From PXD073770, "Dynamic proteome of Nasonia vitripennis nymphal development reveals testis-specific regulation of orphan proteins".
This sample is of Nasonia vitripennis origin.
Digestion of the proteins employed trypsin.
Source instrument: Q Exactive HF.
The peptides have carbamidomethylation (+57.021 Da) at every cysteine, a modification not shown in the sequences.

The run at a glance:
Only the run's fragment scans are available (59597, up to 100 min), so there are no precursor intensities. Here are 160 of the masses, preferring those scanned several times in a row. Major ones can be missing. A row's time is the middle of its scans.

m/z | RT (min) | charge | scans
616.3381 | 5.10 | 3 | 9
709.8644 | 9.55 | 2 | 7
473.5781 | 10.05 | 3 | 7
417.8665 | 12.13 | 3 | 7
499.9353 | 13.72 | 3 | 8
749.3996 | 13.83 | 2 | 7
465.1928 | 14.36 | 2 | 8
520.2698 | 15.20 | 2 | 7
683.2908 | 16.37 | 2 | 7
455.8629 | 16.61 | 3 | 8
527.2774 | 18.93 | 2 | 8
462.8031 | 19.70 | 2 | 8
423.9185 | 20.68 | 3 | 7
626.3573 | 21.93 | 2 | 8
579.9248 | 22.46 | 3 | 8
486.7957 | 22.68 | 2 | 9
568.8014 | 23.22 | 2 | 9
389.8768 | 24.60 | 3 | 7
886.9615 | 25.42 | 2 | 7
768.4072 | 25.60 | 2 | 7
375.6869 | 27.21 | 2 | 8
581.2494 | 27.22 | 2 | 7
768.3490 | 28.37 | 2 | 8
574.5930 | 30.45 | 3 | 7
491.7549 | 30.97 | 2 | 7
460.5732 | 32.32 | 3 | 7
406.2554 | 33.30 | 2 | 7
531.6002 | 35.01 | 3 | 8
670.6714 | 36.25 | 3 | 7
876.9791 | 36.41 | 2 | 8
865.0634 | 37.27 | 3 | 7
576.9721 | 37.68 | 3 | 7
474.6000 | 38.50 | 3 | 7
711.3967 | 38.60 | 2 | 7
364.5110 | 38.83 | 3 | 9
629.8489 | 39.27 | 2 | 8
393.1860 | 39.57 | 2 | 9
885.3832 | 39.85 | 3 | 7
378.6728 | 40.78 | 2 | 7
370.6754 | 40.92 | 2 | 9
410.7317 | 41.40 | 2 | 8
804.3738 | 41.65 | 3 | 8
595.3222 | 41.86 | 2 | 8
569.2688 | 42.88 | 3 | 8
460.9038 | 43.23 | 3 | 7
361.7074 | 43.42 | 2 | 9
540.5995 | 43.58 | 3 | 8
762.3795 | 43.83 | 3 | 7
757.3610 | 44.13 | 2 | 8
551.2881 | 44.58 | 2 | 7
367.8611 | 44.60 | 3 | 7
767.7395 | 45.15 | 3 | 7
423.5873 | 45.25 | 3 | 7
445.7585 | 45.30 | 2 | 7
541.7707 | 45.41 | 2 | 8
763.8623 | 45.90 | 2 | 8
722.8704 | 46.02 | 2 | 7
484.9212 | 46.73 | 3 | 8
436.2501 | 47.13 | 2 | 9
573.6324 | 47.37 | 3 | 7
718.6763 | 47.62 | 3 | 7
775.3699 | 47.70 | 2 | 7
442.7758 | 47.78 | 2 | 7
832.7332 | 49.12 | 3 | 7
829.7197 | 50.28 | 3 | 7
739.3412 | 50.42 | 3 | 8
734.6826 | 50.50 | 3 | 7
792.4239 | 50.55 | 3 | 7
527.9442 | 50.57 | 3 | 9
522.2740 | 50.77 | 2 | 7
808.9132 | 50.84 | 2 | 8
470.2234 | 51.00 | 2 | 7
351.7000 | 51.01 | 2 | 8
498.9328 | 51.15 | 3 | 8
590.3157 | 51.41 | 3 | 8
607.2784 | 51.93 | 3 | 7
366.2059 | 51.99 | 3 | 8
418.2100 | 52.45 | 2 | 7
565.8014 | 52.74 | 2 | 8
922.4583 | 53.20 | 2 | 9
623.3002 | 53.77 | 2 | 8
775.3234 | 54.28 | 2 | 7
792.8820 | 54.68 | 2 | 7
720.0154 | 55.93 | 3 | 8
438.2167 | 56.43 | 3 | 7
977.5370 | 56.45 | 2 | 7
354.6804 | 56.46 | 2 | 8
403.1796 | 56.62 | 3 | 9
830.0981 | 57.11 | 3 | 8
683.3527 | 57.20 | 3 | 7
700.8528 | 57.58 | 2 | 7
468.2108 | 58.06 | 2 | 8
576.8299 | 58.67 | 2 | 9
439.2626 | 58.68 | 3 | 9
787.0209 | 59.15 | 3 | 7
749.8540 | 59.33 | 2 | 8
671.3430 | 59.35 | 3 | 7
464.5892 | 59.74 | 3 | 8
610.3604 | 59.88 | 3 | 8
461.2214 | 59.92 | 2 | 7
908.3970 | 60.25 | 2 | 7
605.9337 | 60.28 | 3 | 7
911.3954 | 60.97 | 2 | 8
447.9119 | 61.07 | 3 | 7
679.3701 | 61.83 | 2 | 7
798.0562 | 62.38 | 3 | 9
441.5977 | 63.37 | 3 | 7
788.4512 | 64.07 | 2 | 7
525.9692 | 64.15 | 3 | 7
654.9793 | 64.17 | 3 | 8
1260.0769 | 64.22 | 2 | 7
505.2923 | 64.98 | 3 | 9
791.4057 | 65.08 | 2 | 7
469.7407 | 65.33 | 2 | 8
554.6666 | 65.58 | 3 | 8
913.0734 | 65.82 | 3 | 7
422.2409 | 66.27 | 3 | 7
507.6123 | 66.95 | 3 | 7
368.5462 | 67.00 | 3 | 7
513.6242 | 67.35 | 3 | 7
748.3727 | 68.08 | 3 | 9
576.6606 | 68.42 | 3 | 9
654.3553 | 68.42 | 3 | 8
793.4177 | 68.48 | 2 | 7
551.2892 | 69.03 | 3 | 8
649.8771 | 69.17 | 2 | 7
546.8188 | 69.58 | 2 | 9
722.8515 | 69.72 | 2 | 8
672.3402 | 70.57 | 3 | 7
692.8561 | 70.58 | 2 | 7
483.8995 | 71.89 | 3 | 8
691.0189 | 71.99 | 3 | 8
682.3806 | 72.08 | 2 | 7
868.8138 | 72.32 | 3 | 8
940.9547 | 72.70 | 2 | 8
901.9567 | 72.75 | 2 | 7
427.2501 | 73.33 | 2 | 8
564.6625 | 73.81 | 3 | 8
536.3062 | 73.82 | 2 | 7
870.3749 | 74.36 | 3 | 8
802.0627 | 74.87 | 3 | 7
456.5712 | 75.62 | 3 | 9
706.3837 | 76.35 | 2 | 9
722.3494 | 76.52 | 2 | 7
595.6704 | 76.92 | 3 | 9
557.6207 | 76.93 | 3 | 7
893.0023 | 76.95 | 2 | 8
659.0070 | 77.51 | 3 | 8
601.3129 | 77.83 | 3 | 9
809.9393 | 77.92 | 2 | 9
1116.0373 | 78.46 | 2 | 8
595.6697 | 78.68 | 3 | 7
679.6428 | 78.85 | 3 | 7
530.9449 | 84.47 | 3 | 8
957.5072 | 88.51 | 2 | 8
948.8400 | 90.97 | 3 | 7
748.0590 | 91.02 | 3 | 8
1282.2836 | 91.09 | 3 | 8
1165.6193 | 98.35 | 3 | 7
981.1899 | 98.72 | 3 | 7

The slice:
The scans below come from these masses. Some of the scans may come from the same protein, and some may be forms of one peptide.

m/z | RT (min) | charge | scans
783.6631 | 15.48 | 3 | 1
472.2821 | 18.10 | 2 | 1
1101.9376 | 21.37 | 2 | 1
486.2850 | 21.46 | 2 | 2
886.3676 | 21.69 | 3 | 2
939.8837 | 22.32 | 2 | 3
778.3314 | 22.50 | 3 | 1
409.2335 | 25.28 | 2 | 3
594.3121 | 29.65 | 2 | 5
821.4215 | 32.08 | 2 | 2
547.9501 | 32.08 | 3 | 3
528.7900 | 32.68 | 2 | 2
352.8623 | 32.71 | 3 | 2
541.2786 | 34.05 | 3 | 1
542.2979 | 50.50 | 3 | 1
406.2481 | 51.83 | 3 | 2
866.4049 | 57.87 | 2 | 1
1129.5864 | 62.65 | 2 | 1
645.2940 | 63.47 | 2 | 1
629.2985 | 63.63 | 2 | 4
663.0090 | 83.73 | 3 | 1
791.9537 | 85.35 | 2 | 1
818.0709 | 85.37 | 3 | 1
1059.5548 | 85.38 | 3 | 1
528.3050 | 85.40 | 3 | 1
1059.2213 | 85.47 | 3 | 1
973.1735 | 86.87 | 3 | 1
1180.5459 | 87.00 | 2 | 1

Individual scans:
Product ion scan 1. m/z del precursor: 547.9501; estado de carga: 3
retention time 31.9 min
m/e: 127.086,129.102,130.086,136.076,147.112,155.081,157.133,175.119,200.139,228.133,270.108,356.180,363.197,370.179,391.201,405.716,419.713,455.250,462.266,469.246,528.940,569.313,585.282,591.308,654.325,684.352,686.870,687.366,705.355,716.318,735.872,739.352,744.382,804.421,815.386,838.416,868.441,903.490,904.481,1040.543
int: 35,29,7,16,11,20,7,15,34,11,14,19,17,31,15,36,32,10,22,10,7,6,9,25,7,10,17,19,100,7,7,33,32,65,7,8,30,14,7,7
Interpreted peaks: [(127.086, "a2"), (155.081, "b2"), (175.119, "y1"), (270.108, "b3"), (363.197, "y3"), (370.179, "b7 2+"), (419.713, "b8 2+"), (462.266, "y4"), (469.246, "b9 2+"), (528.940, "y14 3+"), (591.308, "y5"), (686.870, "y12 2+"), (687.366, "y12 2+ isotope"), (705.355, "y6"), (735.872, "y13-NH3 2+"), (739.352, "b7"), (744.382, "y13 2+"), (804.421, "y7"), (838.416, "b8"), (903.490, "y8"), (1040.543, "y9")]
Likeliest peptide: GPDGKFHVVNEVTSR
Estimated confidence: very high, 99%
Alternatives: none found

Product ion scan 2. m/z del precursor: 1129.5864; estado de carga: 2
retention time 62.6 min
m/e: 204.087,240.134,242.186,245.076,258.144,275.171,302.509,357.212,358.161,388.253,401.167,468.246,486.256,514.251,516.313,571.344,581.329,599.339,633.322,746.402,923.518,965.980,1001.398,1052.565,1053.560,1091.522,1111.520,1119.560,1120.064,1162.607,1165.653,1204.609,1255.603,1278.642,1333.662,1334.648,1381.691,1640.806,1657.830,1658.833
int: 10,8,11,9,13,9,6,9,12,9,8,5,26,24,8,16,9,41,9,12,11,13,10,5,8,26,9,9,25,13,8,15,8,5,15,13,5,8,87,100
Interpreted peaks: [(242.186, "b2"), (245.076, "DE internal"), (258.144, "y2-NH3"), (275.171, "y2"), (357.212, "b3"), (358.161, "DEL internal"), (388.253, "y3"), (468.246, "b4-H2O"), (486.256, "b4"), (516.313, "y4"), (571.344, "a5"), (581.329, "b5-H2O"), (599.339, "b5"), (746.402, "y6"), (923.518, "b8"), (1052.565, "b9"), (1053.560, "b9 isotope"), (1091.522, "y9"), (1120.064, "prec-NH3 2+"), (1165.653, "b10"), (1204.609, "y10"), (1333.662, "y11"), (1640.806, "y14-NH3"), (1657.830, "y14"), (1658.833, "y14 isotope")]
Likeliest peptide: IKDELPNLEISEETEQIQK at M+2
Estimated confidence: very high, 99%
Alternatives: none found

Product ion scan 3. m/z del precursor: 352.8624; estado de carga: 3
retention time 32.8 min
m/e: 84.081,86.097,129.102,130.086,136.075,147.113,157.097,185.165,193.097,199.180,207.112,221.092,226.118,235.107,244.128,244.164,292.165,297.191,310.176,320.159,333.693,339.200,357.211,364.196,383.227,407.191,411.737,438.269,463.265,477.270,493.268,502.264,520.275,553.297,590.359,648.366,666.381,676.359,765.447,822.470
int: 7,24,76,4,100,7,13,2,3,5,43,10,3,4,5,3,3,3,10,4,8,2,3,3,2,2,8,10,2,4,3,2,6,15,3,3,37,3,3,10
Interpreted peaks: [(84.081, "imm K-NH3"), (86.097, "imm L/I"), (129.102, "y1-H2O"), (130.086, "y1-NH3"), (136.075, "imm Y"), (147.113, "y1"), (157.097, "GV internal"), (193.097, "YG-CO internal"), (207.112, "a2"), (221.092, "YG internal"), (235.107, "b2"), (244.128, "DK internal"), (292.165, "y2-H2O"), (310.176, "y2"), (320.159, "YGV internal"), (333.693, "y5 2+"), (357.211, "LDK internal"), (383.227, "y6 2+"), (407.191, "DKY internal"), (411.737, "y7 2+"), (438.269, "y3"), (493.268, "y8 2+"), (520.275, "LDKY internal"), (553.297, "y4"), (648.366, "y5-H2O"), (666.381, "y5"), (765.447, "y6"), (822.470, "y7")]
Likeliest peptide: AYGVLDKYK
Estimated confidence: very high, 99%
Alternatives: none found

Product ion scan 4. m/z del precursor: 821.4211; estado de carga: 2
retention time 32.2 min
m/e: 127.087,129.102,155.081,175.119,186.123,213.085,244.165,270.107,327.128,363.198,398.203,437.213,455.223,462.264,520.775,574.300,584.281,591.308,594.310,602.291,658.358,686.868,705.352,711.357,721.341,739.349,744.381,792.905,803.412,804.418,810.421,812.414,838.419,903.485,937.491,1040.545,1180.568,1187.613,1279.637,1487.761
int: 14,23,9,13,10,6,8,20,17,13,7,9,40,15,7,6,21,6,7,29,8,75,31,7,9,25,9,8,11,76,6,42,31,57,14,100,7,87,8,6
The same neutral mass as scan 1, at another charge and at about the same time. Recurring here: that scan's y4, y5, y6, y7, y8, y9, y12 2+ and y13 2+.
Interpreted peaks: [(127.087, "a2"), (155.081, "b2"), (175.119, "y1"), (186.123, "GK internal"), (213.085, "PD internal"), (270.107, "b3"), (327.128, "b4"), (363.198, "y3"), (398.203, "PDGK internal"), (437.213, "b5-H2O"), (455.223, "b5"), (462.264, "y4"), (520.775, "y9 2+"), (574.300, "a6"), (584.281, "b6-H2O"), (591.308, "y5"), (594.310, "y10 2+"), (602.291, "b6"), (658.358, "y11 2+"), (686.868, "y12 2+"), (705.352, "y6"), (711.357, "a7"), (721.341, "b7-H2O"), (739.349, "b7"), (744.381, "y13 2+"), (792.905, "y14 2+"), (804.418, "y7"), (810.421, "a8"), (812.414, "prec-H2O 2+"), (838.419, "b8"), (903.485, "y8"), (937.491, "b9"), (1040.545, "y9"), (1180.568, "b11"), (1187.613, "y10"), (1279.637, "b12"), (1487.761, "y13")]
Likeliest peptide: GPDGKFHVVNEVTSR
Estimated confidence: very high, 99%
Alternatives: none found

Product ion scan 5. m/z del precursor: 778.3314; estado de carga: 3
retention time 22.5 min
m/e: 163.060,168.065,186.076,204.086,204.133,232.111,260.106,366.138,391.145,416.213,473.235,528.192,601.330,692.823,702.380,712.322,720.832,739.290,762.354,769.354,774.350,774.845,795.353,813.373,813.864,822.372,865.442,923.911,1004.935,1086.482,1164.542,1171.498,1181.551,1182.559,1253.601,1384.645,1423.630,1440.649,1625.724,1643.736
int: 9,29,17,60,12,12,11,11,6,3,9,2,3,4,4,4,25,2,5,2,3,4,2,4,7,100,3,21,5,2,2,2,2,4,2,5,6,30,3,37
Interpreted peaks: [(168.065, "oxonium HexNAc-2H2O"), (186.076, "oxonium HexNAc-H2O"), (204.086, "oxonium HexNAc"), (204.133, "y2"), (232.111, "a2"), (260.106, "b2"), (366.138, "oxonium HexHexNAc"), (391.145, "b3"), (416.213, "y4"), (473.235, "y5"), (528.192, "oxonium Hex2HexNAc"), (601.330, "y6"), (702.380, "y7"), (720.832, "Y0 2+"), (739.290, "b6"), (822.372, "Y1 2+"), (865.442, "y8"), (923.911, "Y2 2+"), (1004.935, "Y3 2+"), (1164.542, "y11-NH3"), (1181.551, "y11"), (1440.649, "Y0"), (1643.736, "Y1")]
Likeliest peptide: CVMAN[+892.3172]YTKGPDGK
Estimated confidence: high, 90%
Alternatives: none found

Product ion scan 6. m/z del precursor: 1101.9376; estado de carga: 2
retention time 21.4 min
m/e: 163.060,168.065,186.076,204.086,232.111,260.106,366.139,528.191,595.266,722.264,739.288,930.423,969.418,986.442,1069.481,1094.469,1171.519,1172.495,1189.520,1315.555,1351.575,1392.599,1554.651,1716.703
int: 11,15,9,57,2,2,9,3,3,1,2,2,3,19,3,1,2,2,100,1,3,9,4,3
Interpreted peaks: [(168.065, "oxonium HexNAc-2H2O"), (186.076, "oxonium HexNAc-H2O"), (204.086, "oxonium HexNAc"), (232.111, "a2"), (260.106, "b2"), (366.139, "oxonium HexHexNAc"), (528.191, "oxonium Hex2HexNAc"), (595.266, "Y1 2+"), (722.264, "b6-NH3"), (739.288, "b6"), (986.442, "Y0"), (1189.520, "Y1"), (1392.599, "Y2"), (1554.651, "Y3"), (1716.703, "Y4")]
Likeliest peptide: CVMAN[+1216.4229]YTK
Estimated confidence: high, 90%
Alternatives: none found

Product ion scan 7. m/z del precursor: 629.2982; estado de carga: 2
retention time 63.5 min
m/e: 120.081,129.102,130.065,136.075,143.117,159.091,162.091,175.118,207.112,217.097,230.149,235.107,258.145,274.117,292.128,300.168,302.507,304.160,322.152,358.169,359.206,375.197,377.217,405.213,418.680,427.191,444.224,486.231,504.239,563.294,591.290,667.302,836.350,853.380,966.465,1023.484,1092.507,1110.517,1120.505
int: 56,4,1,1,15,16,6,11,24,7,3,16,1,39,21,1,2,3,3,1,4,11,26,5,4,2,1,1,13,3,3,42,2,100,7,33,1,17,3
Interpreted peaks: [(120.081, "imm F"), (136.075, "imm Y"), (159.091, "imm W"), (175.118, "y1"), (207.112, "a2"), (217.097, "b2-H2O"), (235.107, "b2"), (258.145, "SGI internal"), (274.117, "b3-H2O"), (292.128, "b3"), (300.168, "IW internal"), (304.160, "y2"), (358.169, "y3-NH3"), (375.197, "y3"), (377.217, "a4"), (405.213, "b4"), (418.680, "y6-NH3 2+"), (427.191, "y6 2+"), (444.224, "SGIW internal"), (486.231, "y4-H2O"), (504.239, "y4"), (563.294, "a5"), (591.290, "b5"), (667.302, "y5"), (836.350, "y6-NH3"), (853.380, "y6"), (966.465, "y7"), (1023.484, "y8"), (1092.507, "y9-H2O"), (1110.517, "y9")]
Likeliest peptide: FSGIWYEAER
Estimated confidence: very high, 99%
Alternatives: none found

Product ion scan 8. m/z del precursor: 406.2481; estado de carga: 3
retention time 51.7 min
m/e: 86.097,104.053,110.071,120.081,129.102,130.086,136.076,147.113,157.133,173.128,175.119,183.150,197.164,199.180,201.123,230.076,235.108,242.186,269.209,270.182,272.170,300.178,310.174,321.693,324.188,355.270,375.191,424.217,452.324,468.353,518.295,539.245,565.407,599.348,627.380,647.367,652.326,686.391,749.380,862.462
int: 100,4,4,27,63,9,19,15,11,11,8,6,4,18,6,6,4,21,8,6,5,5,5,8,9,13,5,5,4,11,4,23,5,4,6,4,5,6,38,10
Interpreted peaks: [(86.097, "imm L/I"), (129.102, "y1-H2O"), (130.086, "y1-NH3"), (136.076, "imm Y"), (147.113, "y1"), (199.180, "a2"), (230.076, "DN internal"), (242.186, "LK internal"), (310.174, "y2"), (355.270, "b3"), (375.191, "y6 2+"), (424.217, "y3"), (452.324, "LKIP internal"), (468.353, "b4"), (539.245, "y4"), (565.407, "b5"), (652.326, "y5"), (749.380, "y6"), (862.462, "y7")]
Likeliest peptide: LLKIPIDNYK
Estimated confidence: very high, 98%
Alternatives: none found

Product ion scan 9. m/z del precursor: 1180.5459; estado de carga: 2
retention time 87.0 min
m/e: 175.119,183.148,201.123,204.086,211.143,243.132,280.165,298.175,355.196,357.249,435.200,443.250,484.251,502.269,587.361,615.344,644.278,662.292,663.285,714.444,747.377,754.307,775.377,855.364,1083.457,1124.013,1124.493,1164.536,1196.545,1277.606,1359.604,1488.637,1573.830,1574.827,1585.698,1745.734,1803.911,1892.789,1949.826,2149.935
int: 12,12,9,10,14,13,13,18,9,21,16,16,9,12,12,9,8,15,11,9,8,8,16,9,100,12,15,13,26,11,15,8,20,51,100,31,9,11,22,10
Interpreted peaks: [(175.119, "y1"), (183.148, "a2"), (201.123, "SL internal"), (211.143, "b2"), (280.165, "b3-H2O"), (298.175, "b3"), (355.196, "PSLG internal"), (435.200, "y3"), (615.344, "b6"), (662.292, "PSLGFC internal"), (754.307, "y6"), (775.377, "b7"), (855.364, "y7"), (1083.457, "y9"), (1124.013, "y19 2+"), (1164.536, "b10"), (1196.545, "y10"), (1277.606, "b11"), (1359.604, "y11"), (1488.637, "y12"), (1585.698, "y13"), (1745.734, "y14"), (1892.789, "y15"), (1949.826, "y16"), (2149.935, "y18")]
Likeliest peptide: IPSLGFCPEYLPMTGFDMER
Estimated confidence: very high, 99%
Alternatives: none found

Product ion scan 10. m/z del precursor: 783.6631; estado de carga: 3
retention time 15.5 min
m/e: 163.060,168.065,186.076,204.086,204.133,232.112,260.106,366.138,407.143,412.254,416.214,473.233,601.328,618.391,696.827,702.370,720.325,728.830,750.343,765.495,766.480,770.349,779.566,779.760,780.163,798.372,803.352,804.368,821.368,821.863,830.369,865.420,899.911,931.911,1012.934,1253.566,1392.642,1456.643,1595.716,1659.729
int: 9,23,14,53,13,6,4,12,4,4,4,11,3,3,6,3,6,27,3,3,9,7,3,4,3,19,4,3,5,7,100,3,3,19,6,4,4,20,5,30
Interpreted peaks: [(168.065, "oxonium HexNAc-2H2O"), (186.076, "oxonium HexNAc-H2O"), (204.086, "oxonium HexNAc"), (204.133, "y2"), (232.112, "a2"), (260.106, "b2"), (366.138, "oxonium HexHexNAc"), (407.143, "b3"), (416.214, "y4"), (473.233, "y5"), (601.328, "y6"), (702.370, "y7"), (728.830, "Y0 2+"), (830.369, "Y1 2+"), (931.911, "Y2 2+"), (1012.934, "Y3 2+"), (1456.643, "Y0"), (1659.729, "Y1")]
Likeliest peptide: CVM[+15.9949]AN[+892.3172]YTKGPDGK
Estimated confidence: high, 90%
Alternatives: none found

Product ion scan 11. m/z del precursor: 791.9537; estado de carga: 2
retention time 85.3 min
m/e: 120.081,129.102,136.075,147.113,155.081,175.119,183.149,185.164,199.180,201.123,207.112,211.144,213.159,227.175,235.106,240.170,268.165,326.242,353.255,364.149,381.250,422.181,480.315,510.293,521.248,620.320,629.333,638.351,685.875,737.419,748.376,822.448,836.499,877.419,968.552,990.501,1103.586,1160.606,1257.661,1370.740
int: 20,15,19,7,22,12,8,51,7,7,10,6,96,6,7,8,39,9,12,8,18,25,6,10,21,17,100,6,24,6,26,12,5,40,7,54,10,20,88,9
Interpreted peaks: [(155.081, "PG internal"), (175.119, "y1"), (183.149, "LP-CO internal"), (185.164, "a2"), (199.180, "IL-CO internal"), (211.144, "LP internal"), (213.159, "b2"), (227.175, "IL internal"), (268.165, "LPG internal"), (326.242, "b3"), (381.250, "LPGI internal"), (422.181, "y3"), (480.315, "b5"), (510.293, "PGILE internal"), (521.248, "y4"), (620.320, "y5"), (629.333, "y11 2+"), (638.351, "PGILEQ internal"), (685.875, "y12 2+"), (748.376, "y6"), (877.419, "y7"), (990.501, "y8"), (1103.586, "y9"), (1160.606, "y10"), (1257.661, "y11"), (1370.740, "y12")]
Likeliest peptide: LVLPGILEQVVSCR
Estimated confidence: very high, 99%
Alternatives: none found

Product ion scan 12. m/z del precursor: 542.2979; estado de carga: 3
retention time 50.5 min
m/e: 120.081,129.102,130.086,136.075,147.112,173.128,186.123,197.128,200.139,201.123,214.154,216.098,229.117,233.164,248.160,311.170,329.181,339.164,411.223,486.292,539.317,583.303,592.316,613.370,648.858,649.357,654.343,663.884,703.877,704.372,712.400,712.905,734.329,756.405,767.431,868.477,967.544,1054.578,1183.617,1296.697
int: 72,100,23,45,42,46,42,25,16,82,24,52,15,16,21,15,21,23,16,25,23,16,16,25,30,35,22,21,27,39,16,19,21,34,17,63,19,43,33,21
Interpreted peaks: [(129.102, "y1-H2O"), (130.086, "y1-NH3"), (136.075, "imm Y"), (147.112, "y1"), (173.128, "a2"), (201.123, "b2"), (216.098, "SQ internal"), (229.117, "LD internal"), (248.160, "y2"), (311.170, "b3-H2O"), (329.181, "b3"), (411.223, "y3"), (539.317, "y4"), (583.303, "y10-H2O 2+"), (592.316, "y10 2+"), (648.858, "y11 2+"), (649.357, "y11 2+ isotope"), (654.343, "y5"), (703.877, "y12-H2O 2+"), (704.372, "y12-NH3 2+"), (756.405, "y13 2+"), (767.431, "y6"), (868.477, "y7"), (967.544, "y8"), (1054.578, "y9"), (1183.617, "y10"), (1296.697, "y11")]
Likeliest peptide: LSQLESVTLDKYTK
Estimated confidence: very high, 99%
Alternatives: none found

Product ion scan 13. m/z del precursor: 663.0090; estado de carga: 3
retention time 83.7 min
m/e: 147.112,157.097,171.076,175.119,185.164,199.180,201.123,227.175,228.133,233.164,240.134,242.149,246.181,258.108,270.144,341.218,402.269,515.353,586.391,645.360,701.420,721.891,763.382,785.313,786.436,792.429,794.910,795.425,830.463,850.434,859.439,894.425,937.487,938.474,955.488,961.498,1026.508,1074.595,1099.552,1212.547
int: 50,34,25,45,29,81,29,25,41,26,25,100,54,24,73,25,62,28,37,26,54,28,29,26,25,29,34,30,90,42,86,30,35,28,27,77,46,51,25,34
Interpreted peaks: [(147.112, "y1"), (157.097, "GV internal"), (171.076, "b2"), (242.149, "a3"), (246.181, "y2"), (258.108, "EQ internal"), (270.144, "b3"), (341.218, "AIGV internal"), (402.269, "y4"), (515.353, "y5"), (586.391, "y6"), (701.420, "y7"), (794.910, "y14 2+"), (830.463, "y8"), (850.434, "y15-H2O 2+"), (859.439, "y15 2+"), (937.487, "y17 2+"), (961.498, "y9"), (1026.508, "b9"), (1074.595, "y10")]
Likeliest peptide: [+42.0106]-AGVEEQEKLMEDAIGVVK
Estimated confidence: very high, 99%
Alternatives: none found

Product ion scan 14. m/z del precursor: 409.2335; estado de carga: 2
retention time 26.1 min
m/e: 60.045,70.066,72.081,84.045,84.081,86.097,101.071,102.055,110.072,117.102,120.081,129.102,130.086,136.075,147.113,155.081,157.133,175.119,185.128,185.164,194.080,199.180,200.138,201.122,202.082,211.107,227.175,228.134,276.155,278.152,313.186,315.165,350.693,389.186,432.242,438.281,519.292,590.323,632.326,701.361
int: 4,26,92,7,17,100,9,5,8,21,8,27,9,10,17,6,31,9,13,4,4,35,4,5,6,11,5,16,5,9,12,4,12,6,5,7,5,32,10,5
Interpreted peaks: [(72.081, "imm V"), (84.045, "imm Q-NH3"), (84.081, "imm K-NH3"), (86.097, "imm L/I"), (101.071, "imm Q"), (129.102, "y1-H2O"), (130.086, "y1-NH3"), (147.113, "y1"), (157.133, "AL-CO internal"), (185.128, "AL internal"), (200.138, "a2"), (211.107, "b2-NH3"), (228.134, "b2"), (278.152, "y2"), (313.186, "QAL internal"), (389.186, "y3-NH3"), (519.292, "y4"), (590.323, "y5"), (701.361, "y6-NH3")]
Likeliest peptide: VQALQMK
Estimated confidence: very high, 99%
Alternatives: none found

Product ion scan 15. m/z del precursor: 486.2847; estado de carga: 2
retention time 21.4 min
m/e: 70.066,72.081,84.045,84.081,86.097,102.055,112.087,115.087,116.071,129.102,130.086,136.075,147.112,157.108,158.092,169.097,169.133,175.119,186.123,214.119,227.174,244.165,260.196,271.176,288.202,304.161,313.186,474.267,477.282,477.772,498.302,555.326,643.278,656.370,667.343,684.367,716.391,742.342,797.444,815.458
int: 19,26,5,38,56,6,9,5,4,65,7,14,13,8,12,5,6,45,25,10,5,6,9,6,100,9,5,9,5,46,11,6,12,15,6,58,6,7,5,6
Interpreted peaks: [(72.081, "imm V"), (84.045, "imm E-H2O"), (86.097, "imm L/I"), (102.055, "imm E"), (112.087, "imm R-NH3"), (157.108, "y1-H2O"), (158.092, "y1-NH3"), (175.119, "y1"), (271.176, "y2-NH3"), (288.202, "y2"), (474.267, "y4"), (477.282, "prec-H2O 2+"), (477.772, "prec-NH3 2+"), (498.302, "b4"), (555.326, "b5"), (656.370, "a6"), (667.343, "b6-NH3"), (684.367, "b6"), (716.391, "y6"), (797.444, "b7"), (815.458, "y7")]
Likeliest peptide: RVLEGEIR
Estimated confidence: very high, 99%
Alternatives: none found

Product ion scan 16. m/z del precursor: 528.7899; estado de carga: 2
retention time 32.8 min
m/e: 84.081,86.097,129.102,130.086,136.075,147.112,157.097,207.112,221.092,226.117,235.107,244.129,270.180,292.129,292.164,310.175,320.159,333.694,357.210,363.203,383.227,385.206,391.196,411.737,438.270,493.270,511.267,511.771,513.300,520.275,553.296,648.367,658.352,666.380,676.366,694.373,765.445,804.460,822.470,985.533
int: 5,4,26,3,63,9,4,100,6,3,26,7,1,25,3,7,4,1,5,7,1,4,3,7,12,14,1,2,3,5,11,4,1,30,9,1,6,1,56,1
The same neutral mass as scan 3, in a different charge state and at about the same time. Recurring here: scan 3's y4, y5, y5 2+, y6, y6 2+, y7, y7 2+ and y8 2+.
Interpreted peaks: [(84.081, "imm K-NH3"), (86.097, "imm L/I"), (129.102, "y1-H2O"), (130.086, "y1-NH3"), (136.075, "imm Y"), (147.112, "y1"), (157.097, "GV internal"), (207.112, "a2"), (221.092, "YG internal"), (235.107, "b2"), (244.129, "DK internal"), (270.180, "GVL internal"), (292.129, "b3"), (292.164, "y2-H2O"), (310.175, "y2"), (320.159, "YGV internal"), (333.694, "y5 2+"), (357.210, "LDK internal"), (363.203, "a4"), (383.227, "y6 2+"), (385.206, "GVLD internal"), (391.196, "b4"), (411.737, "y7 2+"), (438.270, "y3"), (493.270, "y8 2+"), (520.275, "prec-NH3 2+"), (553.296, "y4"), (648.367, "y5-H2O"), (666.380, "y5"), (765.445, "y6"), (804.460, "y7-H2O"), (822.470, "y7"), (985.533, "y8")]
Likeliest peptide: AYGVLDKYK
Estimated confidence: very high, 99%
Alternatives: none found

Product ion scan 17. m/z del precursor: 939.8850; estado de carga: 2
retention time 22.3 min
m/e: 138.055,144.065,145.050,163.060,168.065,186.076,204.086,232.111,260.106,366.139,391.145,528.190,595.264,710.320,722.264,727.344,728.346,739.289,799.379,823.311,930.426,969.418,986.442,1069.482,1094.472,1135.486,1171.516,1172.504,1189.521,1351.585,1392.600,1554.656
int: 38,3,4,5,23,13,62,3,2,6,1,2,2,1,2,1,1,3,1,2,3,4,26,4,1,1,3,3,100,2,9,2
Interpreted peaks: [(138.055, "oxonium HexNAc fragment"), (144.065, "oxonium HexNAc fragment"), (168.065, "oxonium HexNAc-2H2O"), (186.076, "oxonium HexNAc-H2O"), (204.086, "oxonium HexNAc"), (232.111, "a2"), (260.106, "b2"), (366.139, "oxonium HexHexNAc"), (391.145, "b3"), (528.190, "oxonium Hex2HexNAc"), (595.264, "Y1 2+"), (710.320, "y6-NH3"), (722.264, "b6-NH3"), (727.344, "y6"), (739.289, "b6"), (823.311, "b7-NH3"), (986.442, "Y0"), (1189.521, "Y1"), (1392.600, "Y2"), (1554.656, "Y3")]
Likeliest peptide: CVMAN[+892.3172]YTK
Estimated confidence: high, 90%
Alternatives: none found

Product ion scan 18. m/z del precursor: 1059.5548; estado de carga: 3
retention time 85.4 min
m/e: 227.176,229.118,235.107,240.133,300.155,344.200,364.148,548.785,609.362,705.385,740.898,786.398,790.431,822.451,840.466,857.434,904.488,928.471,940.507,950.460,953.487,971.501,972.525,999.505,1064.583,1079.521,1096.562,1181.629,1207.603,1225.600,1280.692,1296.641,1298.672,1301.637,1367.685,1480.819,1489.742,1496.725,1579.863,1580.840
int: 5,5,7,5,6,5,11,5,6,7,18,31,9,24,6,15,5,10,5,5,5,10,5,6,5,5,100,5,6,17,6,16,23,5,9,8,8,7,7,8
Interpreted peaks: [(229.118, "VE internal"), (240.133, "b2-H2O"), (300.155, "VEA internal"), (548.785, "y11 2+"), (609.362, "PIVEAV internal"), (705.385, "b12 2+"), (740.898, "b13 2+"), (786.398, "y7"), (790.431, "b14 2+"), (857.434, "y8"), (904.488, "b16 2+"), (928.471, "y9"), (953.487, "b8-H2O"), (971.501, "b8"), (999.505, "y10"), (1096.562, "y11"), (1181.629, "b10"), (1207.603, "y12-H2O"), (1225.600, "y12"), (1296.641, "y13"), (1367.685, "y14"), (1496.725, "y15"), (1579.863, "b14")]
Likeliest peptide: EKLQEITEPIVEAVVEAAEPAAAPEENAVK at M+2
Estimated confidence: very high, 99%
Alternatives: none found

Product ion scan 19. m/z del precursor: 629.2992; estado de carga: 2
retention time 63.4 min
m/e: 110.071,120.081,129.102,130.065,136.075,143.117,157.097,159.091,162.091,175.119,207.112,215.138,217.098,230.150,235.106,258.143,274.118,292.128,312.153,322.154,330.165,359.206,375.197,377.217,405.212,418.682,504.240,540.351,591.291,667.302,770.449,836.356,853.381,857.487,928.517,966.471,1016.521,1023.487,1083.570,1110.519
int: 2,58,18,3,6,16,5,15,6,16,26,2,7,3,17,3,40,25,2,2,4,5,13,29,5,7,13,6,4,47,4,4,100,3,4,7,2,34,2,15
The same precursor as scan 7 and at about the same time. Shared peaks include scan 7's y1, y3, y4, y5, y6, y7, y8 and y9.
Interpreted peaks: [(120.081, "imm F"), (136.075, "imm Y"), (159.091, "imm W"), (175.119, "y1"), (207.112, "a2"), (217.098, "b2-H2O"), (235.106, "b2"), (258.143, "SGI internal"), (274.118, "b3-H2O"), (292.128, "b3"), (375.197, "y3"), (377.217, "a4"), (405.212, "b4"), (418.682, "y6-NH3 2+"), (504.240, "y4"), (591.291, "b5"), (667.302, "y5"), (836.356, "y6-NH3"), (853.381, "y6"), (966.471, "y7"), (1023.487, "y8"), (1110.519, "y9")]
Likeliest peptide: FSGIWYEAER
Estimated confidence: very high, 99%
Alternatives: none found

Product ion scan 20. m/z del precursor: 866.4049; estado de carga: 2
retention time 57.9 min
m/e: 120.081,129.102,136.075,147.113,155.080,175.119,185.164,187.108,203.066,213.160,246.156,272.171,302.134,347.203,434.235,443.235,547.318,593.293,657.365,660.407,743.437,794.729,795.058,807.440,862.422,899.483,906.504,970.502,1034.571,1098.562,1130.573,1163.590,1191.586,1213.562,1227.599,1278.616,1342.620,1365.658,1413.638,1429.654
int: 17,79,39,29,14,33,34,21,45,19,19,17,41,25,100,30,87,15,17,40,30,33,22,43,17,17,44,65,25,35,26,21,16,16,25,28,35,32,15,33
Interpreted peaks: [(136.075, "imm Y"), (175.119, "y1"), (187.108, "VS internal"), (203.066, "b2"), (246.156, "y2"), (302.134, "b3"), (347.203, "y3"), (434.235, "y4"), (547.318, "y5"), (660.407, "y6"), (743.437, "y7-CH4SO"), (807.440, "y7"), (906.504, "y8-CH4SO"), (970.502, "y8"), (1098.562, "y9"), (1227.599, "y10"), (1342.620, "y11"), (1365.658, "y12-CH4SO"), (1429.654, "y12")]
Likeliest peptide: SDVSDEQYM[+15.9949]ILSTAR at M+1
Estimated confidence: very high, 99%
Alternatives: none found

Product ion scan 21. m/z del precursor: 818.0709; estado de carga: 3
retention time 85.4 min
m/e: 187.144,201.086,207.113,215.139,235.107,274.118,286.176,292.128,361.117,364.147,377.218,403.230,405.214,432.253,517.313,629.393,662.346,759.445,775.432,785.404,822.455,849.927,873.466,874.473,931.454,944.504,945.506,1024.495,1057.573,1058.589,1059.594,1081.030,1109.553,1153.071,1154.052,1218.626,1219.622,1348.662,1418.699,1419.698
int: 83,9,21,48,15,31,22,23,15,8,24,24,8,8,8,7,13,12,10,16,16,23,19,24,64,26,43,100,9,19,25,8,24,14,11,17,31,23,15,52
Relative to scan 19, the neutral mass is about 1194.61 Da heavier. Shared peaks include that scan's b2, b3 and b4.
Interpreted peaks: [(207.113, "a2"), (235.107, "b2"), (274.118, "b3-H2O"), (292.128, "b3"), (364.147, "YEA internal"), (377.218, "a4"), (405.214, "b4"), (432.253, "y4"), (662.346, "y6"), (775.432, "y7"), (785.404, "y13 2+"), (849.927, "y14 2+"), (931.454, "y15 2+"), (1024.495, "y16 2+"), (1081.030, "y17 2+"), (1109.553, "y18 2+"), (1153.071, "y19 2+")]
Likeliest peptide: FSGIWYEAERYFQLTEVASR
Estimated confidence: very high, 99%
Alternatives: none found

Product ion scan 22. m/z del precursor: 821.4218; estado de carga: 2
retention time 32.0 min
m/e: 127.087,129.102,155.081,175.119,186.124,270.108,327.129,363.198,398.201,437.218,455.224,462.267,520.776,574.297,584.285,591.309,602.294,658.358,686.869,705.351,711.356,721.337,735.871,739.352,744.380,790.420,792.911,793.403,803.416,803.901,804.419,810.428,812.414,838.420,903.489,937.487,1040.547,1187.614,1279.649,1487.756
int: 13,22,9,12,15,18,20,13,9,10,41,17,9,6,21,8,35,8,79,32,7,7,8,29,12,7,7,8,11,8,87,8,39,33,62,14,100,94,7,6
The same neutral mass as scan 1, at another charge and at about the same time. Shared peaks include that scan's y4, y5, y6, y7, y8, y9, y12 2+ and y13 2+.
Interpreted peaks: [(127.087, "a2"), (155.081, "b2"), (175.119, "y1"), (186.124, "GK internal"), (270.108, "b3"), (327.129, "b4"), (363.198, "y3"), (398.201, "PDGK internal"), (437.218, "b5-H2O"), (455.224, "b5"), (462.267, "y4"), (520.776, "y9 2+"), (574.297, "a6"), (584.285, "b6-H2O"), (591.309, "y5"), (602.294, "b6"), (658.358, "y11 2+"), (686.869, "y12 2+"), (705.351, "y6"), (711.356, "a7"), (721.337, "b7-H2O"), (735.871, "y13-NH3 2+"), (739.352, "b7"), (744.380, "y13 2+"), (792.911, "y14 2+"), (804.419, "y7"), (810.428, "a8"), (812.414, "prec-H2O 2+"), (838.420, "b8"), (903.489, "y8"), (937.487, "b9"), (1040.547, "y9"), (1187.614, "y10"), (1279.649, "b12"), (1487.756, "y13")]
Likeliest peptide: GPDGKFHVVNEVTSR
Estimated confidence: very high, 99%
Alternatives: none found

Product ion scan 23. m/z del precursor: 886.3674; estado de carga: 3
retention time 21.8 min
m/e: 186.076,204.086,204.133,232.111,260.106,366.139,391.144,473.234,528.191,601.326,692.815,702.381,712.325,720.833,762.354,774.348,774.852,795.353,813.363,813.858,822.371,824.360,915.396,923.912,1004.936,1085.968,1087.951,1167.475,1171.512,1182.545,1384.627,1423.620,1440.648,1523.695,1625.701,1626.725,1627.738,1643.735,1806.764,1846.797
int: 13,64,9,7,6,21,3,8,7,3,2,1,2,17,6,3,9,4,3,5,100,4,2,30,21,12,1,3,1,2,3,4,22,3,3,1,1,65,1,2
Interpreted peaks: [(186.076, "oxonium HexNAc-H2O"), (204.086, "oxonium HexNAc"), (204.133, "y2"), (232.111, "a2"), (260.106, "b2"), (366.139, "oxonium HexHexNAc"), (391.144, "b3"), (473.234, "y5"), (528.191, "oxonium Hex2HexNAc"), (601.326, "y6"), (702.381, "y7"), (720.833, "Y0 2+"), (822.371, "Y1 2+"), (923.912, "Y2 2+"), (1004.936, "Y3 2+"), (1085.968, "Y4 2+"), (1440.648, "Y0"), (1643.735, "Y1"), (1846.797, "Y2")]
Likeliest peptide: CVMAN[+1216.4229]YTKGPDGK
Estimated confidence: high, 90%
Alternatives: none found

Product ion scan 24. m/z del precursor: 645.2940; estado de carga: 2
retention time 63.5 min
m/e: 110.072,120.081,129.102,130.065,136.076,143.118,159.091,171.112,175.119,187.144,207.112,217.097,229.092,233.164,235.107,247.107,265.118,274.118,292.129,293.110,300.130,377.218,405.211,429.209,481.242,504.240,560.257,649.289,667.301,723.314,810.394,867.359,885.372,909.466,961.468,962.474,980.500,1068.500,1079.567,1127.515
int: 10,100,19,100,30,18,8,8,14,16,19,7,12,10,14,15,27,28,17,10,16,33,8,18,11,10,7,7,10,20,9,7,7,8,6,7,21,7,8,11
Compared with scan 19, the neutral mass is about 31.99 Da heavier. The peaks in common include scan 19's b2, b3, b4, y1, y4 and y5. Moved by the same mass: that scan's y6 to 885.372.
Interpreted peaks: [(120.081, "imm F"), (136.076, "imm Y"), (143.118, "GI-CO internal"), (159.091, "imm W"), (171.112, "GI internal"), (175.119, "y1"), (207.112, "a2"), (217.097, "b2-H2O"), (235.107, "b2"), (265.118, "YE-CO internal"), (274.118, "b3-H2O"), (292.129, "b3"), (293.110, "YE internal"), (377.218, "a4"), (405.211, "b4"), (504.240, "y4"), (649.289, "y5-H2O"), (667.301, "y5"), (867.359, "y6-H2O"), (885.372, "y6")]
Likeliest peptide: FSGIW[+31.9898]YEAER
Estimated confidence: high, 90%
Alternatives: none found

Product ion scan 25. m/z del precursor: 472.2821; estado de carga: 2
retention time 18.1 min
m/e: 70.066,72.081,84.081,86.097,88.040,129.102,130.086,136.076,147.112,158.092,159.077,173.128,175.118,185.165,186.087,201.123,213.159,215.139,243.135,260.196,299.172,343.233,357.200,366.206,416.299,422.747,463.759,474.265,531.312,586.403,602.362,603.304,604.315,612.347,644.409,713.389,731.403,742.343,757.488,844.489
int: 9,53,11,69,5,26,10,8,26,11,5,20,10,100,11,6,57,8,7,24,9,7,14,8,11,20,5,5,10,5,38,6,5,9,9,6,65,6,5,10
Interpreted peaks: [(72.081, "imm V"), (84.081, "imm K-NH3"), (86.097, "imm L/I"), (129.102, "y1-H2O"), (130.086, "y1-NH3"), (147.112, "y1"), (185.165, "a2"), (213.159, "b2"), (215.139, "LE-CO internal"), (243.135, "LE internal"), (357.200, "y6-H2O 2+"), (366.206, "y6 2+"), (416.299, "y3"), (422.747, "y7 2+"), (602.362, "y5"), (713.389, "y6-H2O"), (731.403, "y6"), (844.489, "y7")]
Likeliest peptide: VLEGEIRK
Estimated confidence: very high, 99%
Alternatives: none found

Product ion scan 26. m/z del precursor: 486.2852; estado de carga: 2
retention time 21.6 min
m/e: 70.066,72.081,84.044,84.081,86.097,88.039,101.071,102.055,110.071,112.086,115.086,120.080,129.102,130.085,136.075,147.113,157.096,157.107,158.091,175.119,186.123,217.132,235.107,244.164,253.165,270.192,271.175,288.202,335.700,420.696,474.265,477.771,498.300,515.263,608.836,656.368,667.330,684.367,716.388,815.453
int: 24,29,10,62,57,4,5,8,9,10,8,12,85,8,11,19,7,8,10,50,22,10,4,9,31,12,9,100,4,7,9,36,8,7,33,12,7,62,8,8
Same precursor as scan 15 and at about the same time. Shared peaks include that scan's b4, b6, y1, y2, y4, y6 and y7.
Interpreted peaks: [(72.081, "imm V"), (84.044, "imm E-H2O"), (86.097, "imm L/I"), (102.055, "imm E"), (112.086, "imm R-NH3"), (157.107, "y1-H2O"), (158.091, "y1-NH3"), (175.119, "y1"), (270.192, "y2-H2O"), (271.175, "y2-NH3"), (288.202, "y2"), (474.265, "y4"), (477.771, "prec-NH3 2+"), (498.300, "b4"), (656.368, "a6"), (667.330, "b6-NH3"), (684.367, "b6"), (716.388, "y6"), (815.453, "y7")]
Likeliest peptide: RVLEGEIR
Estimated confidence: very high, 99%
Alternatives: none found

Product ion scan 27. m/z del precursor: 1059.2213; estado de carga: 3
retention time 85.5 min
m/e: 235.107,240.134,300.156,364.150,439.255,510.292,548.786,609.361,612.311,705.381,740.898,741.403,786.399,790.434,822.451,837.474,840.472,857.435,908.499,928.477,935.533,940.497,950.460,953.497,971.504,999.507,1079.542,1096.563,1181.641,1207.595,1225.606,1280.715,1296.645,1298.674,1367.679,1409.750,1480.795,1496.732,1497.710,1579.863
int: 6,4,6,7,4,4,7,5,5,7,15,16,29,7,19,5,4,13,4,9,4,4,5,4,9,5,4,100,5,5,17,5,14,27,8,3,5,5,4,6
Interpreted peaks: [(240.134, "b2-H2O"), (300.156, "VEA internal"), (439.255, "EPIV internal"), (510.292, "PIVEA internal"), (548.786, "y11 2+"), (609.361, "PIVEAV internal"), (705.381, "b12 2+"), (740.898, "b13 2+"), (741.403, "b13 2+ isotope"), (786.399, "y7"), (790.434, "b14 2+"), (857.435, "y8"), (928.477, "y9"), (953.497, "b8-H2O"), (971.504, "b8"), (999.507, "y10"), (1079.542, "y11-NH3"), (1096.563, "y11"), (1181.641, "b10"), (1207.595, "y12-H2O"), (1225.606, "y12"), (1280.715, "b11"), (1296.645, "y13"), (1367.679, "y14"), (1409.750, "b12"), (1480.795, "b13"), (1496.732, "y15"), (1579.863, "b14")]
Likeliest peptide: EKLQEITEPIVEAVVEAAEPAAAPEENAVK at M+1
Estimated confidence: very high, 99%
Alternatives: none found

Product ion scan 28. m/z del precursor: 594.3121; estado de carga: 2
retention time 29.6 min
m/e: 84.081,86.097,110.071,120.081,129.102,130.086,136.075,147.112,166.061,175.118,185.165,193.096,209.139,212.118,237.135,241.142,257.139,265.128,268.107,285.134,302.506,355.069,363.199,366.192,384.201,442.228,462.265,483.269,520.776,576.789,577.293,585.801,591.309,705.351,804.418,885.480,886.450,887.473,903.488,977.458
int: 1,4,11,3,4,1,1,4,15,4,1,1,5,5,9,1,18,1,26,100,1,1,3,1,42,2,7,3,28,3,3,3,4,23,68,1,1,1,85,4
Compared with scan 4, this peptide measures about 454.22 Da lighter. Recurring here: scan 4's y1, y3, y4, y5, y6, y7, y8 and y9 2+. Moved by the same mass: that scan's b7 to 285.134 (b2 here), b8 to 384.201 (b3 here), b9 to 483.269 (b4 here).
Interpreted peaks: [(110.071, "imm H"), (120.081, "imm F"), (175.118, "y1"), (209.139, "HV-CO internal"), (237.135, "HV internal"), (257.139, "a2"), (285.134, "b2"), (363.199, "y3"), (366.192, "b3-H2O"), (384.201, "b3"), (442.228, "VVNE internal"), (462.265, "y4"), (483.269, "b4"), (520.776, "y9 2+"), (585.801, "prec-NH3 2+"), (591.309, "y5"), (705.351, "y6"), (804.418, "y7"), (885.480, "y8-H2O"), (903.488, "y8")]
Likeliest peptide: FHVVNEVTSR
Estimated confidence: very high, 99%
Alternatives: none found

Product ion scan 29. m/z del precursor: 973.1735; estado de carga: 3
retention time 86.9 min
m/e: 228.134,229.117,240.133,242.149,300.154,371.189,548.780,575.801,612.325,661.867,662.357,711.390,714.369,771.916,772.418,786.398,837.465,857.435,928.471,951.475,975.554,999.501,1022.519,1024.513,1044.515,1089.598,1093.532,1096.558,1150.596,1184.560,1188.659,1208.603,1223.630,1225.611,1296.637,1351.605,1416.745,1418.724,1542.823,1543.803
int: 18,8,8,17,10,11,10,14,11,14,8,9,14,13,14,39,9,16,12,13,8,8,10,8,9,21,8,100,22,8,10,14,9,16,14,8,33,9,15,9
Interpreted peaks: [(229.117, "VE internal"), (240.133, "PAA internal"), (242.149, "b2"), (300.154, "VEA internal"), (371.189, "b3"), (548.780, "y11 2+"), (714.369, "b6"), (786.398, "y7"), (857.435, "y8"), (928.471, "y9"), (999.501, "y10"), (1096.558, "y11"), (1208.603, "y12-NH3"), (1223.630, "b11"), (1225.611, "y12"), (1296.637, "y13")]
Likeliest peptide: LQEITEPIVEAVVEAAEPAAAPEENAVK
Estimated confidence: high, 90%
Alternatives: none found

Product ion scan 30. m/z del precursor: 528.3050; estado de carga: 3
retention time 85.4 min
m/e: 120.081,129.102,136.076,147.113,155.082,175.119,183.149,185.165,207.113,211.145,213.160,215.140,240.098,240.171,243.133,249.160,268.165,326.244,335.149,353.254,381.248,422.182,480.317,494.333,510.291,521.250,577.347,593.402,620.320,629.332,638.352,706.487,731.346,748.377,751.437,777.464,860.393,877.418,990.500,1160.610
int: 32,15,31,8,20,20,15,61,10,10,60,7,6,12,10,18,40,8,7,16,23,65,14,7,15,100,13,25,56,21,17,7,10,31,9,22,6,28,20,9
The same neutral mass as scan 11, at another charge and at about the same time. Recurring here: that scan's y3, y4, y5, y6, y7, y8, y10 and y11 2+.
Interpreted peaks: [(155.082, "PG internal"), (175.119, "y1"), (183.149, "LP-CO internal"), (185.165, "a2"), (211.145, "LP internal"), (213.160, "b2"), (215.140, "LE-CO internal"), (243.133, "LE internal"), (268.165, "LPG internal"), (326.244, "b3"), (335.149, "y2"), (381.248, "LPGI internal"), (422.182, "y3"), (480.317, "b5"), (510.291, "PGILE internal"), (521.250, "y4"), (593.402, "b6"), (620.320, "y5"), (629.332, "y11 2+"), (638.352, "PGILEQ internal"), (706.487, "b7"), (731.346, "y6-NH3"), (748.377, "y6"), (860.393, "y7-NH3"), (877.418, "y7"), (990.500, "y8"), (1160.610, "y10")]
Likeliest peptide: LVLPGILEQVVSCR
Estimated confidence: very high, 99%
Alternatives: none found

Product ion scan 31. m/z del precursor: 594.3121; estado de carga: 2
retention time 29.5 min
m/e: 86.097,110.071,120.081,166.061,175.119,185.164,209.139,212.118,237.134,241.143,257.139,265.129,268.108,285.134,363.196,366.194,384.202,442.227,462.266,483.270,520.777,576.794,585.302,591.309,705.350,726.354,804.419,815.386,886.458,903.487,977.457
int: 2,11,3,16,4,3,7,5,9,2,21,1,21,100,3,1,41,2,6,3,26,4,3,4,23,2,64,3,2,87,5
The same precursor as scan 28 and at about the same time. Shared peaks include scan 28's y1, y3, y4, y5, y6, y7, y8 and y9 2+.
Interpreted peaks: [(110.071, "imm H"), (120.081, "imm F"), (175.119, "y1"), (209.139, "HV-CO internal"), (237.134, "HV internal"), (257.139, "a2"), (285.134, "b2"), (363.196, "y3"), (366.194, "b3-H2O"), (384.202, "b3"), (442.227, "VVNE internal"), (462.266, "y4"), (483.270, "b4"), (520.777, "y9 2+"), (585.302, "prec-H2O 2+"), (591.309, "y5"), (705.350, "y6"), (726.354, "b6"), (804.419, "y7"), (886.458, "y8-NH3"), (903.487, "y8")]
Likeliest peptide: FHVVNEVTSR
Estimated confidence: very high, 99%
Alternatives: none found

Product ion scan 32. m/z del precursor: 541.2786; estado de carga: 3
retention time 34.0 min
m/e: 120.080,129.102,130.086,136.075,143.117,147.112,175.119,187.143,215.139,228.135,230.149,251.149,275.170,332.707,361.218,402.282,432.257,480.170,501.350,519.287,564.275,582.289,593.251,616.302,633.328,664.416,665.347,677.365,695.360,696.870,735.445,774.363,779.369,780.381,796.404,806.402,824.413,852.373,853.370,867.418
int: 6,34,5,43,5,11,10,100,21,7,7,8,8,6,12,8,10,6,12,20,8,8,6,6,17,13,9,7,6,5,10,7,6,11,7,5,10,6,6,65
Interpreted peaks: [(136.075, "imm Y"), (175.119, "y1"), (251.149, "b2"), (361.218, "y3"), (432.257, "y4"), (519.287, "y5"), (564.275, "b5-H2O"), (582.289, "b5"), (616.302, "y6-NH3"), (633.328, "y6"), (677.365, "b6-H2O"), (695.360, "b6"), (779.369, "y7-NH3"), (796.404, "y7"), (806.402, "b7-H2O"), (824.413, "b7")]
Likeliest peptide: IHTETLEYNSAVSR at M+2
Estimated confidence: very high, 99%
Alternatives: none found

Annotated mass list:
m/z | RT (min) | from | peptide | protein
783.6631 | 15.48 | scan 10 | CVM[+15.9949]AN[+892.3172]YTKGPDGK | Lipocalin/cytosolic fatty-acid binding domain-containing protein (A0A7M6UFL2)
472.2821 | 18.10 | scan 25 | VLEGEIRK | Lipocalin/cytosolic fatty-acid binding domain-containing protein (A0A7M6UFL2)
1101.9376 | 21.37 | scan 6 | CVMAN[+1216.4229]YTK | Lipocalin/cytosolic fatty-acid binding domain-containing protein (A0A7M6UFL2)
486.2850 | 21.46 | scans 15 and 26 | RVLEGEIR | Lipocalin/cytosolic fatty-acid binding domain-containing protein (A0A7M6UFL2)
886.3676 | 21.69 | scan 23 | CVMAN[+1216.4229]YTKGPDGK | Lipocalin/cytosolic fatty-acid binding domain-containing protein (A0A7M6UFL2)
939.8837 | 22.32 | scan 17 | CVMAN[+892.3172]YTK | Lipocalin/cytosolic fatty-acid binding domain-containing protein (A0A7M6UFL2)
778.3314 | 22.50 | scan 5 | CVMAN[+892.3172]YTKGPDGK | Lipocalin/cytosolic fatty-acid binding domain-containing protein (A0A7M6UFL2)
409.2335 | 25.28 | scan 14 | VQALQMK | Vacuolar protein sorting-associated protein 35 (A0A7M7G6D6)
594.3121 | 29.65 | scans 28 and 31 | FHVVNEVTSR | Lipocalin/cytosolic fatty-acid binding domain-containing protein (A0A7M6UFL2)
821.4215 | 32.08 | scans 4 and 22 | GPDGKFHVVNEVTSR | Lipocalin/cytosolic fatty-acid binding domain-containing protein (A0A7M6UFL2)
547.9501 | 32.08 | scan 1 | GPDGKFHVVNEVTSR | Lipocalin/cytosolic fatty-acid binding domain-containing protein (A0A7M6UFL2)
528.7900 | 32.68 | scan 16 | AYGVLDKYK | Lipocalin/cytosolic fatty-acid binding domain-containing protein (A0A7M6UFL2)
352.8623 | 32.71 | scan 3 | AYGVLDKYK | Lipocalin/cytosolic fatty-acid binding domain-containing protein (A0A7M6UFL2)
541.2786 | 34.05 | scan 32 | IHTETLEYNSAVSR at M+2 | Vacuolar protein sorting-associated protein 35 (A0A7M7G6D6)
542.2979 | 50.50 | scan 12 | LSQLESVTLDKYTK | Vacuolar protein sorting-associated protein 35 (A0A7M7G6D6)
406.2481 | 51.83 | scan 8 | LLKIPIDNYK | Vacuolar protein sorting-associated protein 35 (A0A7M7G6D6)
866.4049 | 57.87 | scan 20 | SDVSDEQYM[+15.9949]ILSTAR at M+1 | Vacuolar protein sorting-associated protein 35 (A0A7M7G6D6)
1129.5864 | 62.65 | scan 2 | IKDELPNLEISEETEQIQK at M+2 | Vacuolar protein sorting-associated protein 35 (A0A7M7G6D6)
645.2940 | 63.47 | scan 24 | FSGIW[+31.9898]YEAER | Lipocalin/cytosolic fatty-acid binding domain-containing protein (A0A7M6UFL2)
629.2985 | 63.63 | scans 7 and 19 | FSGIWYEAER | Lipocalin/cytosolic fatty-acid binding domain-containing protein (A0A7M6UFL2)
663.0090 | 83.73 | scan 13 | [+42.0106]-AGVEEQEKLMEDAIGVVK | Vacuolar protein sorting-associated protein 35 (A0A7M7G6D6)
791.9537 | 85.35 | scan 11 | LVLPGILEQVVSCR | Vacuolar protein sorting-associated protein 35 (A0A7M7G6D6)
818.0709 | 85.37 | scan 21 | FSGIWYEAERYFQLTEVASR | Lipocalin/cytosolic fatty-acid binding domain-containing protein (A0A7M6UFL2)
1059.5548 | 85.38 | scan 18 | EKLQEITEPIVEAVVEAAEPAAAPEENAVK at M+2 | a variant or close relative of Lipocalin/cytosolic fatty-acid binding domain-containing protein (A0A7M6UFL2)
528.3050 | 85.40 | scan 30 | LVLPGILEQVVSCR | Vacuolar protein sorting-associated protein 35 (A0A7M7G6D6)
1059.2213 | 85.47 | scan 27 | EKLQEITEPIVEAVVEAAEPAAAPEENAVK at M+1 | a variant or close relative of Lipocalin/cytosolic fatty-acid binding domain-containing protein (A0A7M6UFL2)
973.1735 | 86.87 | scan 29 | LQEITEPIVEAVVEAAEPAAAPEENAVK | a variant or close relative of Lipocalin/cytosolic fatty-acid binding domain-containing protein (A0A7M6UFL2)
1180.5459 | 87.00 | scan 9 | IPSLGFCPEYLPMTGFDMER | Lipocalin/cytosolic fatty-acid binding domain-containing protein (A0A7M6UFL2)

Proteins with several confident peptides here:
- Scans 1, 3, 4, 5, 6, 7, 9, 10, 15, 16, 17, 18, 19, 21, 22, 23, 24, 25, 26, 27, 28, 29 and 31: 12 peptides of Lipocalin/cytosolic fatty-acid binding domain-containing protein (A0A7M6UFL2) or of its close relatives.
- Scans 2, 8, 11, 12, 13, 14, 20, 30 and 32: 8 peptides of Vacuolar protein sorting-associated protein 35 (100120819, A0A7M7G6D6). These scans cover residues 2-26, 221-248, 387-400, 405-414, 503-517 and 753-771 of its 799 residues.